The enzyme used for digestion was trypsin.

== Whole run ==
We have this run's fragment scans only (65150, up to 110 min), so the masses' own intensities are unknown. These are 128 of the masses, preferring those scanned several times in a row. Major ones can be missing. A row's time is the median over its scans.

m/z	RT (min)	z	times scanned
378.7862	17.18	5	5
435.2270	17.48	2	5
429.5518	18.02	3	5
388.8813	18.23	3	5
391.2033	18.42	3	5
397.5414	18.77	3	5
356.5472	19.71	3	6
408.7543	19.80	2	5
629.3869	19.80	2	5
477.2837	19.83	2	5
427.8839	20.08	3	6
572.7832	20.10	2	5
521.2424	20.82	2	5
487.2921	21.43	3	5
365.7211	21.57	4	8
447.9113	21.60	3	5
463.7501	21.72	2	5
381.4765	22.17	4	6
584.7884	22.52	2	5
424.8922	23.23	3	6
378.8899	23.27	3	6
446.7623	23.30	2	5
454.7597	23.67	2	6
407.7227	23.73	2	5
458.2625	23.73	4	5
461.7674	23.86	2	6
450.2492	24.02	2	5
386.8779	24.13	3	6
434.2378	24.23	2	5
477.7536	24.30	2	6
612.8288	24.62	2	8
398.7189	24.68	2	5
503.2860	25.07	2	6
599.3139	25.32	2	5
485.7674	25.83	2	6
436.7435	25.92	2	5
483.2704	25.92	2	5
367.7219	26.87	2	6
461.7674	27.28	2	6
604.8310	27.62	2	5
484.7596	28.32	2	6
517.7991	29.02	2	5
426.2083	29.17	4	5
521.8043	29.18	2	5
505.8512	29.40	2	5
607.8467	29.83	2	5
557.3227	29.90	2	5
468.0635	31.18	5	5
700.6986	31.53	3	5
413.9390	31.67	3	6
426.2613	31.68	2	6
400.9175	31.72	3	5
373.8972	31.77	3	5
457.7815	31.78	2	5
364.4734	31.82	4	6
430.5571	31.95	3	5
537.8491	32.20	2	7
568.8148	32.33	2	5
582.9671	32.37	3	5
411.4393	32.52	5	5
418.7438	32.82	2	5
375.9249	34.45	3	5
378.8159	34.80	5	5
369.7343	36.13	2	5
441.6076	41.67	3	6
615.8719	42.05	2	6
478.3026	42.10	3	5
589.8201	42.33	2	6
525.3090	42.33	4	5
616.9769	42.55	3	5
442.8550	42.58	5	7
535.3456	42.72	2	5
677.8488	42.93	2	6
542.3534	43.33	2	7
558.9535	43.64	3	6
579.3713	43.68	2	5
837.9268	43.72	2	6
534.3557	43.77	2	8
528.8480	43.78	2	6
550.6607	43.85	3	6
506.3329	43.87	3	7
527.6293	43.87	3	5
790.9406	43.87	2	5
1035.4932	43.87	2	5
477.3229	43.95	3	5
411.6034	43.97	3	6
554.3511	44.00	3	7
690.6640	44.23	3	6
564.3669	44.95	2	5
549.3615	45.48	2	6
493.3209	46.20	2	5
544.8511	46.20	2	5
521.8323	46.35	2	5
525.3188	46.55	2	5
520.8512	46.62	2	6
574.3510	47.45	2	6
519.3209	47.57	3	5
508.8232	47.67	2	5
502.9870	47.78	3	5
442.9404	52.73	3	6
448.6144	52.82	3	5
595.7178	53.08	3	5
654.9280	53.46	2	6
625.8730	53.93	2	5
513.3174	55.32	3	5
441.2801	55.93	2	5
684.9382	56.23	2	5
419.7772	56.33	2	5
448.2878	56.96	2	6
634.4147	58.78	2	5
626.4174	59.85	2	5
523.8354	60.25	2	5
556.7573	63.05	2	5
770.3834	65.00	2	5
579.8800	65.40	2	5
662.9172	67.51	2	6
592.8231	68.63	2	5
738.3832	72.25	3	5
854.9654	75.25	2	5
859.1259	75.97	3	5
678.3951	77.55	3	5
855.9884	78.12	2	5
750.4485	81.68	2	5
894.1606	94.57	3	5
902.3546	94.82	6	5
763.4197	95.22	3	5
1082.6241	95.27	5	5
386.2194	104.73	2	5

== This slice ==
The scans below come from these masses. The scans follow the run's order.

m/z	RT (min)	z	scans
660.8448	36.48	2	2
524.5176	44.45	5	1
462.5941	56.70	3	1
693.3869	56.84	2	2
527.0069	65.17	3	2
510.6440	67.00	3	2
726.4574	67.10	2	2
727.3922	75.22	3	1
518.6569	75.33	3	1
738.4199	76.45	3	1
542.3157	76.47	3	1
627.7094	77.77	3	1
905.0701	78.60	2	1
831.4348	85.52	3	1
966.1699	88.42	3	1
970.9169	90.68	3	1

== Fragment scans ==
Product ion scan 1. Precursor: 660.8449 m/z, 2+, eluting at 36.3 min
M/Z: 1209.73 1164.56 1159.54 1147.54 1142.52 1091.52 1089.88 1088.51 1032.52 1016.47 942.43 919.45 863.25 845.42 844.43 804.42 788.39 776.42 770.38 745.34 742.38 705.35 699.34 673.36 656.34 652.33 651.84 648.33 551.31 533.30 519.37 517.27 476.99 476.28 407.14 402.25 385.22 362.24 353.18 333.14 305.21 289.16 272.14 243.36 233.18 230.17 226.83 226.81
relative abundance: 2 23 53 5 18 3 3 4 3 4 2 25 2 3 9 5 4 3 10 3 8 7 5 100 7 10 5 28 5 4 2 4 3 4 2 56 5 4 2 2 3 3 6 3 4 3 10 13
Fragment assignments: 673.36: y(6), 402.25: y(3), 648.33: b(4), 919.45: b(7), 770.38: y(7)-H2O, 652.33: precursor-NH3^2+, 705.35: b(5), 656.34: y(6)-NH3, 272.14: y(2)-NH3, 385.22: y(3)-NH3, 804.42: b(6), 651.84: precursor-H2O^2+, 533.30: b(3), 788.39: y(7), 476.28: b(2), 517.27: y(4), 362.24: b(1), 776.42: a(6), 289.16: y(2), 845.42: y(8), 305.21: tag ion, 1032.52: b(8), 942.43: y(9)-NH3
Plausible peptides:
1) [TMTpro]-GNGN[Deamidated]GVDLNR (prob. 99%)

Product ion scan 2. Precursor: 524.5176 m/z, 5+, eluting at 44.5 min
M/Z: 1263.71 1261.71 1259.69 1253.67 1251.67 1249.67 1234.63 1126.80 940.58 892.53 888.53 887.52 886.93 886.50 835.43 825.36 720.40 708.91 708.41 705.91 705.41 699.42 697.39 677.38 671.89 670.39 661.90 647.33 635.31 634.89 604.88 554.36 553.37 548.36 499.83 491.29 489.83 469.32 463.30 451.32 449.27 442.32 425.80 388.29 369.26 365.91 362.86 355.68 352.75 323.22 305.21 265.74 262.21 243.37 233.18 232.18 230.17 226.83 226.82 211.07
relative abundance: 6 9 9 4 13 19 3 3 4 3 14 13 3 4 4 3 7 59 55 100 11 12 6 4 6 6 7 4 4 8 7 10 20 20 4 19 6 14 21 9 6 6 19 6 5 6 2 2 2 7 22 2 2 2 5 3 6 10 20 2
Fragment assignments: 705.91: y(7)^2+, 305.21: tag ion, 548.36: y(4)^2+, 425.80: b(2)^2+, 554.36: b(4)^2+, 451.32: y(1), 661.90: b(6)^2+, 604.88: b(5)^2+, 489.83: b(3)^2+, 442.32: y(2)^2+, 697.39: y(7)-NH3^2+, 365.91: y(4)^3+, 499.83: y(3)^2+
Plausible peptides:
1) [TMTpro]-LK[TMTpro]QETNNSPDK[TMTpro]K[TMTpro] (prob. 99%)

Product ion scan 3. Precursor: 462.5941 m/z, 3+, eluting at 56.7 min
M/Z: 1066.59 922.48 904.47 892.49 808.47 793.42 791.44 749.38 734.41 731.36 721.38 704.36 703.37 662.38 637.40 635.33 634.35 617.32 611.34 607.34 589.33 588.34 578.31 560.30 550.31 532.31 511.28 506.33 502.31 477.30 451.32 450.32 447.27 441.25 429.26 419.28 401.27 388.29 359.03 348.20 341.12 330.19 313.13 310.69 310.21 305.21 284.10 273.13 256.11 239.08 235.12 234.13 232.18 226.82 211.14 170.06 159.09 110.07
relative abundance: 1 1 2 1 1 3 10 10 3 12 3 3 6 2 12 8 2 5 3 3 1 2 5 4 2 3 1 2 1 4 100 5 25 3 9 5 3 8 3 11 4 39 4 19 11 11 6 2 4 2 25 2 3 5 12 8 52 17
Fragment assignments: 451.32: y(1), 159.09: immonium W, 330.19: b(3)-H2O, 235.12: b(2), 447.27: b(4), 310.69: y(2)-NH3^2+, 110.07: immonium H, 637.40: y(2), 211.14: PL internal, 731.36: b(7)-H2O, 348.20: b(3), 310.21: PLV internal, 305.21: tag ion, 791.44: y(4)-NH3, 749.38: b(7), 429.26: b(4)-H2O, 635.33: b(6), 617.32: b(6)-H2O, 578.31: b(5), 419.28: a(4), 560.30: b(5)-H2O, 734.41: y(3)-NH3, 721.38: a(7), 607.34: a(6), 441.25: PLVM internal, 550.31: a(5), 511.28: y(6)-NH3^2+, 922.48: y(5)-NH3, 808.47: y(4)
Plausible peptides:
1) HPLVMGNWK[TMTpro] (prob. 99%)

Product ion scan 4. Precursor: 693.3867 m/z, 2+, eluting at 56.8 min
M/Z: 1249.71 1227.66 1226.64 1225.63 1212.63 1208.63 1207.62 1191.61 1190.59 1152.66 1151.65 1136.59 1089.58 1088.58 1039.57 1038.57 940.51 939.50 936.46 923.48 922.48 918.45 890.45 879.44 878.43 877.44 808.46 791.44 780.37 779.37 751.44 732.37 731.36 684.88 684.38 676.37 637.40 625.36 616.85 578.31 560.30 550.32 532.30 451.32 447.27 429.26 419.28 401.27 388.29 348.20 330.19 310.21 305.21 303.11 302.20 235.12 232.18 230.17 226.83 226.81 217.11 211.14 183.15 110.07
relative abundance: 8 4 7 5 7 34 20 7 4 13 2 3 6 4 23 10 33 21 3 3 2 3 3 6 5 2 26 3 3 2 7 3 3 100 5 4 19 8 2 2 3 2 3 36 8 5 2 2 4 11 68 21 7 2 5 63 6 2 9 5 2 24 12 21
The same neutral mass as scan 3, in a different charge state and at about the same time. Recurring here: scan 3's b(2), b(3), b(4), b(5), y(1), y(2) and y(4).
Fragment assignments: 330.19: b(3)-H2O, 235.12: b(2), 451.32: y(1), 808.46: y(4), 211.14: PL internal, 110.07: immonium H, 310.21: PLV internal, 939.50: y(5), 637.40: y(2), 183.15: PL-CO internal, 348.20: b(3), 1038.57: y(6), 447.27: b(4), 751.44: y(3), 305.21: tag ion, 684.38: precursor-H2O^2+, 429.26: b(4)-H2O, 560.30: b(5)-H2O, 791.44: y(4)-NH3, 731.36: b(7)-H2O, 922.48: y(5)-NH3, 419.28: a(4), 217.11: b(2)-H2O, 1151.65: y(7), 550.32: a(5), 578.31: b(5), 303.11: MGN internal
Plausible peptides:
1) HPLVMGNWK[TMTpro] (prob. 99%)

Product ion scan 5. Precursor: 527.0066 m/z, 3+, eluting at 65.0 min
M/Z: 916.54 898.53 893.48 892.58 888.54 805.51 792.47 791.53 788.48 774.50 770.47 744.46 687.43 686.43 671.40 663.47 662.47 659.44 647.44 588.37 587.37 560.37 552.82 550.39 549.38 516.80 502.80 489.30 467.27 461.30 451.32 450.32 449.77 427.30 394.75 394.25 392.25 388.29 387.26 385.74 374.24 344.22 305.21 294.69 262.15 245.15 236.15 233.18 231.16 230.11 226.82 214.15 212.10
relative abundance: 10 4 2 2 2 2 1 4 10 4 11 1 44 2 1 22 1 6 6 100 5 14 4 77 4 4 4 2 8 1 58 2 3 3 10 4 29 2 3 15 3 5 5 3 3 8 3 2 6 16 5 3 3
Fragment assignments: 588.37: b(3), 550.39: y(2), 451.32: y(1), 687.43: b(4), 392.25: b(1), 663.47: y(3), 230.11: TQ internal, 560.37: a(3), 770.47: b(5)-H2O, 916.54: b(6), 788.48: b(5), 659.44: a(4), 305.21: tag ion, 774.50: y(4)-NH3, 791.53: y(4), 898.53: b(6)-H2O, 212.10: TQ-H2O internal, 892.58: y(5), 489.30: b(2), 888.54: a(6), 461.30: a(2)
Plausible peptides:
1) [TMTpro]-SPVVTQIVK[TMTpro] (prob. 99%)

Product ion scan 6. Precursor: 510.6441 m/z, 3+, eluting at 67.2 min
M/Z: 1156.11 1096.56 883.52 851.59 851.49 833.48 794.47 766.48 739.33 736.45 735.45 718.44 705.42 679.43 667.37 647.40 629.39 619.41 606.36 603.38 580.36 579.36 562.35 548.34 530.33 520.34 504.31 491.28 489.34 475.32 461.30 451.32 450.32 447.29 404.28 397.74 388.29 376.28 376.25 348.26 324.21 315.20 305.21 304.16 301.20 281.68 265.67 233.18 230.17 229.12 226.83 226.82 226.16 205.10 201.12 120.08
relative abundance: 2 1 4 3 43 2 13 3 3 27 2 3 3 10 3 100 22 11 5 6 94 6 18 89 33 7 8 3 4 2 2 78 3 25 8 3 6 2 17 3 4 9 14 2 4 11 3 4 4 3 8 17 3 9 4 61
Fragment assignments: 647.40: b(4), 580.36: y(2), 548.34: b(3), 451.32: y(1), 120.08: immonium F, 851.49: b(6), 530.33: b(3)-H2O, 736.45: y(4), 447.29: b(2), 629.39: b(4)-H2O, 562.35: y(2)-H2O, 376.25: b(1), 305.21: tag ion, 794.47: b(5), 281.68: y(2)-H2O^2+, 619.41: a(4), 679.43: y(3), 205.10: FG internal, 520.34: a(3), 201.12: TV internal, 883.52: y(5), 348.26: a(1), 229.12: VE internal, 766.48: a(5), 226.16: y(1)^2+, 718.44: y(4)-H2O, 304.16: VFG internal, 833.48: b(6)-H2O
Plausible peptides:
1) [TMTpro]-AATVFGVEK[TMTpro] (prob. 99%)

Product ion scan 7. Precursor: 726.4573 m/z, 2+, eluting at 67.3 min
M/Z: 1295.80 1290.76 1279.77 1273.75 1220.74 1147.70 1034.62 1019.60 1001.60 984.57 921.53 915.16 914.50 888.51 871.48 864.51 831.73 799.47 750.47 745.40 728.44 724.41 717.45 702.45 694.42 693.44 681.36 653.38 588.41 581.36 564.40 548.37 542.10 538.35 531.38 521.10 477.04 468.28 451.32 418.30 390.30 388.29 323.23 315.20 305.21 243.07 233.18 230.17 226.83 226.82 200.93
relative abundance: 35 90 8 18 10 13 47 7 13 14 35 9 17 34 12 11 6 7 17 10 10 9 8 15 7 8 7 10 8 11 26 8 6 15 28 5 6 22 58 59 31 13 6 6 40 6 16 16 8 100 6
Fragment assignments: 418.30: b(1), 451.32: y(1), 1034.62: y(7), 305.21: tag ion, 921.53: y(6), 888.51: b(6), 390.30: a(1), 531.38: b(2), 564.40: y(2), 750.47: y(4), 702.45: b(4), 984.57: b(7)-NH3, 1001.60: b(7), 871.48: b(6)-NH3, 864.51: y(5), 717.45: precursor-H2O^2+, 693.44: y(3), 588.41: b(3)
Plausible peptides:
1) [TMTpro]-ILGNGELK[TMTpro] (prob. 99%)

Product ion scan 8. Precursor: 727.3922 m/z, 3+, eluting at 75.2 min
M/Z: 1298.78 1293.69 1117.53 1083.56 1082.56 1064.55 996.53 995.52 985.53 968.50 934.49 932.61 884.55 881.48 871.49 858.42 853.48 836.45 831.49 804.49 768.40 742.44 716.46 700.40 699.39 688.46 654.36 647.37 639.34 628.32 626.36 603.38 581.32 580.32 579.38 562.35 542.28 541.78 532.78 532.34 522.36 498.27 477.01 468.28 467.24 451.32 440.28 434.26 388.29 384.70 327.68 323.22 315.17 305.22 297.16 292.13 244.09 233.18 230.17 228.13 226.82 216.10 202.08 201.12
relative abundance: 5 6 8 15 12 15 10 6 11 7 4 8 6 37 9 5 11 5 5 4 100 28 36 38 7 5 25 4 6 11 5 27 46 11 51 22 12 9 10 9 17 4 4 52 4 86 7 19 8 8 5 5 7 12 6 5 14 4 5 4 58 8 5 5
Fragment assignments: 768.40: b(3), 451.32: y(1), 468.28: b(1), 579.38: y(2), 881.48: b(4), 742.44: y(3), 654.36: b(2), 562.35: y(2)-NH3, 1083.56: b(6) iso1, 1064.55: b(6)-H2O, 244.09: NE internal, 305.22: tag ion, 1082.56: b(6), 985.53: y(5), 853.48: a(4), 871.49: y(4), 216.10: NE-CO internal, 315.17: INS internal, 968.50: y(5)-NH3, 440.28: a(1), 995.52: b(5), 297.16: INS-H2O internal, 201.12: SI internal, 202.08: NS internal, 626.36: a(2), 292.13: YQ internal, 228.13: NI internal
Plausible peptides:
1) [TMTpro]-YWNINSINEYQK[TMTpro] (prob. 99%)

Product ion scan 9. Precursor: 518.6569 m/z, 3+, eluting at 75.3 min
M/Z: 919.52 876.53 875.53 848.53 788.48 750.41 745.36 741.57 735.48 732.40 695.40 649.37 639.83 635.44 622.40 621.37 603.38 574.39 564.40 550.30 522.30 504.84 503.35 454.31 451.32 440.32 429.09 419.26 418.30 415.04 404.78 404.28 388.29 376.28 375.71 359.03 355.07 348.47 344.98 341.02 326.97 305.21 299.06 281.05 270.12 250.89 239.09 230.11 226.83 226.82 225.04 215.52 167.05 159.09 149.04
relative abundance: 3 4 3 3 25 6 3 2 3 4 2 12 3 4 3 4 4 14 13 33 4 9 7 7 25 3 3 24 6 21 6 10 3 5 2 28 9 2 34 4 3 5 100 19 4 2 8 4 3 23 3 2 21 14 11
Fragment assignments: 788.48: b(5), 451.32: y(1), 574.39: b(3), 564.40: y(2), 404.28: b(1), 503.35: b(2), 305.21: tag ion, 376.28: a(1), 635.44: y(3), 919.52: b(6)
Plausible peptides:
1) [TMTpro]-VVAVDMAIK[TMTpro] (prob. 99%)

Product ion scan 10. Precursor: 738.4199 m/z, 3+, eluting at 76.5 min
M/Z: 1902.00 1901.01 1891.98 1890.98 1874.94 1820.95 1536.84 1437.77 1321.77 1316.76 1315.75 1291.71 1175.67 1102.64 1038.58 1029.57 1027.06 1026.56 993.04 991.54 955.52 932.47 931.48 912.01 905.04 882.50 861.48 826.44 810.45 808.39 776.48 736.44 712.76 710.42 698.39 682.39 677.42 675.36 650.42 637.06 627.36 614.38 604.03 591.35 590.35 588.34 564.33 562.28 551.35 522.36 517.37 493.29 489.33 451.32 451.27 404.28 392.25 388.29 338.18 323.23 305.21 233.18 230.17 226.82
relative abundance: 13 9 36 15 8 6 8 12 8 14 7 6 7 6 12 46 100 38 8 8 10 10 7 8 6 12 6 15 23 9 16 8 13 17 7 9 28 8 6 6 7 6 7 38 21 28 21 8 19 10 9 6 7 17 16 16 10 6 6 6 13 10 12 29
Fragment assignments: 677.42: b(4), 588.34: y(6)^2+, 564.33: b(3), 451.27: y(3), 776.48: b(5), 305.21: tag ion, 1038.58: b(7), 1437.77: y(8), 392.25: b(1), 1536.84: y(9), 1175.67: y(6), 493.29: b(2), 338.18: y(2)
Plausible peptides:
1) [TMTpro]-STALVFDK[TMTpro]YELYR (prob. 99%)
Apparently also in the isolation window: [TMTpro]-VFM[Oxidation]QPASEGTGIIAGGAMR/3 at m/z 738.38, with 551.35: b(2), 562.28: y(6), 675.36: y(7), 698.39: b(3), 826.44: b(4)

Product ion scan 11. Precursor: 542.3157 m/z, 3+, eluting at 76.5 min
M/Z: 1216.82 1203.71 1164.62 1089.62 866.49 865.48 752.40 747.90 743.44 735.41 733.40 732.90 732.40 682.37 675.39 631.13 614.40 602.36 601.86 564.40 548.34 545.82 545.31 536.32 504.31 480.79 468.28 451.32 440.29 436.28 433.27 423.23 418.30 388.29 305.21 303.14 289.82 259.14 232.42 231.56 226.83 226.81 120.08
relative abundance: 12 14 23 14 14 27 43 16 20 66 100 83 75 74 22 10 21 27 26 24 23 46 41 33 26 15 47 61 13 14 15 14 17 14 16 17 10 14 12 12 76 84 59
Fragment assignments: 120.08: immonium F, 545.82: b(7)^2+ iso1, 752.40: y(6), 545.31: b(7)^2+, 536.32: y(4), 602.36: b(8)^2+ iso1, 865.48: y(7), 601.86: b(8)^2+, 1164.62: y(10), 675.39: b(9)^2+, 614.40: b(3)-NH3, 743.44: b(4)-NH3, 305.21: tag ion, 480.79: b(6)^2+, 423.23: y(3), 1089.62: b(7), 259.14: y(2)-NH3
Plausible peptides:
1) [TMTpro]-RGLELSELFTR (prob. 99%)

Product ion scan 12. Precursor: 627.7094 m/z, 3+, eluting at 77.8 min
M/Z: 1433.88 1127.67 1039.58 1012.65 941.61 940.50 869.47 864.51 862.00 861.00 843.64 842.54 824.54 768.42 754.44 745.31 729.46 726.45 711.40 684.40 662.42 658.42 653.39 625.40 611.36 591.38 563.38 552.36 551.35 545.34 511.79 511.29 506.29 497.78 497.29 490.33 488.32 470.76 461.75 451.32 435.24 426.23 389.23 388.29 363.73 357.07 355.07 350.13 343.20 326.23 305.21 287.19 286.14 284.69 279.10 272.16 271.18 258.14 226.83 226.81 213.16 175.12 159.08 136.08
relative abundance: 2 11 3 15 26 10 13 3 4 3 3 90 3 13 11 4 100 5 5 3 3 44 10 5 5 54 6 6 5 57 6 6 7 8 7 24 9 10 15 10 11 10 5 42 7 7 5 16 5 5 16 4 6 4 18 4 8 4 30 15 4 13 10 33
Fragment assignments: 729.46: y(7), 842.54: y(8), 545.34: y(5), 591.38: b(3), 658.42: y(6), 136.08: immonium Y, 941.61: y(9), 490.33: GK[TMTpro] internal, 279.10: YD internal, 305.21: tag ion, 350.13: YDA internal, 1012.65: y(10), 461.75: b(6)-H2O^2+, 768.42: GK[TMTpro]YD internal, 175.12: y(1), 869.47: b(5), 435.24: b(5)^2+, 754.44: b(4), 1127.67: y(11), 940.50: b(6), 159.08: b(2), 653.39: GK[TMTpro]Y internal, 470.76: b(6)^2+, 426.23: b(5)-H2O^2+, 488.32: y(4), 271.18: y(2)-NH3, 286.14: DAV internal, 563.38: a(3), 511.79: b(7)-H2O^2+ iso1, 511.29: b(7)-H2O^2+, 711.40: K[TMTpro]YD internal, 343.20: ALGT internal, 213.16: VI internal, 258.14: GTV internal, 287.19: b(3)-H2O^2+, 272.16: LGT internal, 824.54: y(8)-H2O, 1039.58: b(7)
Plausible peptides:
1) TGK[TMTpro]YDAVIALGTVIR (prob. 99%)

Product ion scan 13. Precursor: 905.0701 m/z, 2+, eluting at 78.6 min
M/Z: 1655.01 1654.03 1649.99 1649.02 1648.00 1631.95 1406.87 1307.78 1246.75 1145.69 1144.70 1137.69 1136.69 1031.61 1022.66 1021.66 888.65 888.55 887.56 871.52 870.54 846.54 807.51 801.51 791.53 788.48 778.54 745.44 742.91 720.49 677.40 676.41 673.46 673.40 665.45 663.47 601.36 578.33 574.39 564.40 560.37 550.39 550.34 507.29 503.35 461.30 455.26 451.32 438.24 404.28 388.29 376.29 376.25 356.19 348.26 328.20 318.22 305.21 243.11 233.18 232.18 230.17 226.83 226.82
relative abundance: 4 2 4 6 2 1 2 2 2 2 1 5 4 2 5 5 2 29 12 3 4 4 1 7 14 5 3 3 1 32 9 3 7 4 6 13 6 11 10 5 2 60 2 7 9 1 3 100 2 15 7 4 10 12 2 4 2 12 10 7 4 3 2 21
Fragment assignments: 451.32: y(1), 404.28: b(1), 305.21: tag ion, 574.39: b(3), 503.35: b(2), 673.46: b(4), 665.45: y(3), 1022.66: y(7) iso1, 788.48: b(5), 1137.69: y(8) iso1, 1021.66: y(7), 564.40: y(2), 1136.69: y(8), 376.29: a(1), 778.54: y(4), 1031.61: b(8), 1144.70: b(9)
Plausible peptides:
1) [TMTpro]-VVAVN[Deamidated]GSVLTIK[TMTpro] (prob. 99%)

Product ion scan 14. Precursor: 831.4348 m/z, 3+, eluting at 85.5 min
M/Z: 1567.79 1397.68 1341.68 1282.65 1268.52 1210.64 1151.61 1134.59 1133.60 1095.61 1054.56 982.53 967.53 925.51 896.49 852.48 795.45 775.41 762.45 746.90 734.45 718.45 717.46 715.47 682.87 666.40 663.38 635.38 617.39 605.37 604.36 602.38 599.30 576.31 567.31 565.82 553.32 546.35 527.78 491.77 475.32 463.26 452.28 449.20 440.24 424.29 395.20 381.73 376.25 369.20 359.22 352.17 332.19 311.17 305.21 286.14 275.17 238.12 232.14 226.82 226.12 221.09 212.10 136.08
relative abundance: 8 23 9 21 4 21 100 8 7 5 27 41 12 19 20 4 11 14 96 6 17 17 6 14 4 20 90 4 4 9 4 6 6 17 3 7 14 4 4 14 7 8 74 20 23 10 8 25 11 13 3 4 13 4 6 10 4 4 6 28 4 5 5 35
Fragment assignments: 1151.61: y(11), 762.45: b(4), 663.38: b(3), 452.28: b(1), 982.53: b(6), 136.08: immonium Y, 1054.56: y(10), 440.24: y(4), 1397.68: y(13), 1210.64: b(8), 1282.65: y(12), 666.40: y(6), 449.20: YGID internal, 896.49: y(8), 925.51: b(5), 734.45: a(4), 576.31: y(11)^2+, 553.32: y(5), 369.20: y(3), 967.53: y(9), 795.45: y(7), 424.29: a(1), 286.14: GID internal, 1341.68: b(9), 1567.79: y(15), 1134.59: y(11)-NH3, 1133.60: y(11)-H2O, 305.21: tag ion, 599.30: PSATEL internal, 232.14: y(2), 221.09: YG internal, 212.10: PN internal, 1095.61: b(7), 635.38: a(3), 311.17: PNV internal, 527.78: y(10)^2+, 352.17: y(3)-NH3, 567.31: y(11)-H2O^2+
Plausible peptides:
1) [TMTpro]-FPNVYGIDMPSATELIAHGR (prob. 99%)

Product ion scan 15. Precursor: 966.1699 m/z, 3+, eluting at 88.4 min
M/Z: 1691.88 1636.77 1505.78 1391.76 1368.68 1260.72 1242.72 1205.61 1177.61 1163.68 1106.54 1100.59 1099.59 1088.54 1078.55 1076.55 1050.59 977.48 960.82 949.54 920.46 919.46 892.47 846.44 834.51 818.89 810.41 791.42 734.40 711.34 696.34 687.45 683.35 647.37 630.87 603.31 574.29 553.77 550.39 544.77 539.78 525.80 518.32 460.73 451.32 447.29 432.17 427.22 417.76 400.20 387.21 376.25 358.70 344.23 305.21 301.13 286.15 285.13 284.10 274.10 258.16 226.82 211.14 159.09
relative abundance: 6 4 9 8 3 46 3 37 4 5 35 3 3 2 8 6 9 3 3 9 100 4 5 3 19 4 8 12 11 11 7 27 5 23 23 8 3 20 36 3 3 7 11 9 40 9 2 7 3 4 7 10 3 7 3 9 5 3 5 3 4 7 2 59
Fragment assignments: 920.46: b(7), 159.09: immonium W, 1260.72: y(8), 451.32: y(1), 1205.61: b(9), 550.39: y(2), 1106.54: b(8), 687.45: y(3), 647.37: b(4), 630.87: y(8)^2+, 834.51: y(4), 791.42: b(6), 518.32: b(3), 711.34: PLTDFH internal, 734.40: b(5), 376.25: b(1), 949.54: y(5), 447.29: b(2), 301.13: WN internal, 1050.59: y(6), 1078.55: a(8), 1391.76: y(9), 525.80: y(6)^2+, 344.23: y(3)^2+, 427.22: PLTD internal, 1691.88: y(11), 892.47: a(7), 1163.68: y(7), 286.15: WV internal, 400.20: VWN internal, 1636.77: b(12), 258.16: WV-CO internal, 1177.61: a(9), 274.10: ESG internal, 574.29: PLTDF internal, 305.21: tag ion, 285.13: FH internal, 846.44: y(11)^2+, 417.76: y(4)^2+, 1242.72: y(8)-H2O, 211.14: PL internal, 432.17: WNM internal, 1088.54: b(8)-H2O
Plausible peptides:
1) [TMTpro]-AAAESGEWVWNMPLTDFHVK[TMTpro] (prob. 99%)

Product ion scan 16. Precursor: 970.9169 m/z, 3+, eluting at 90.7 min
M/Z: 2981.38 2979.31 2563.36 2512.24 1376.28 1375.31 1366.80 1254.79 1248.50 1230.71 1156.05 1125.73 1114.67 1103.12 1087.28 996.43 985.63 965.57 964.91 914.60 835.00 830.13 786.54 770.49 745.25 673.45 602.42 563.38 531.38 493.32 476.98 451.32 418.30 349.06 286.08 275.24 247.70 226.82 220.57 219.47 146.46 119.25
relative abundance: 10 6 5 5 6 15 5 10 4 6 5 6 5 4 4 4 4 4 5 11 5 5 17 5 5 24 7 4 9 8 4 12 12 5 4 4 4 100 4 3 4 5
Fragment assignments: 673.45: b(4), 786.54: b(5), 451.32: y(1), 418.30: b(1), 914.60: b(6), 1254.79: y(5), 531.38: b(2), 602.42: b(3), 1230.71: b(17)^2+, 1125.73: y(4), 1114.67: b(8), 964.91: precursor-H2O^3+, 770.49: y(8)^2+, 835.00: y(9)^2+, 985.63: b(7), 563.38: y(4)^2+
Plausible peptides:
1) [TMTpro]-LLAAIQAEQEATIEELK[TMTpro]K[TMTpro] (prob. 99%)

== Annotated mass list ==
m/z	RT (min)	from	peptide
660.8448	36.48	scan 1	[TMTpro]-GNGN[Deamidated]GVDLNR
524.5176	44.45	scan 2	[TMTpro]-LK[TMTpro]QETNNSPDK[TMTpro]K[TMTpro]
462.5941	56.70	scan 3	HPLVMGNWK[TMTpro]
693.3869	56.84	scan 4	HPLVMGNWK[TMTpro]
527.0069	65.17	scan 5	[TMTpro]-SPVVTQIVK[TMTpro]
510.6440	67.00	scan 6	[TMTpro]-AATVFGVEK[TMTpro]
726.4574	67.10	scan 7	[TMTpro]-ILGNGELK[TMTpro]
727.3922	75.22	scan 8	[TMTpro]-YWNINSINEYQK[TMTpro]
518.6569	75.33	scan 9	[TMTpro]-VVAVDMAIK[TMTpro]
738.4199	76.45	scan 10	[TMTpro]-STALVFDK[TMTpro]YELYR
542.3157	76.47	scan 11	[TMTpro]-RGLELSELFTR
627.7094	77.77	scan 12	TGK[TMTpro]YDAVIALGTVIR
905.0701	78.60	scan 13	[TMTpro]-VVAVN[Deamidated]GSVLTIK[TMTpro]
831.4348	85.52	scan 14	[TMTpro]-FPNVYGIDMPSATELIAHGR
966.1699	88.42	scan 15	[TMTpro]-AAAESGEWVWNMPLTDFHVK[TMTpro]
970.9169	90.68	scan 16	[TMTpro]-LLAAIQAEQEATIEELK[TMTpro]K[TMTpro]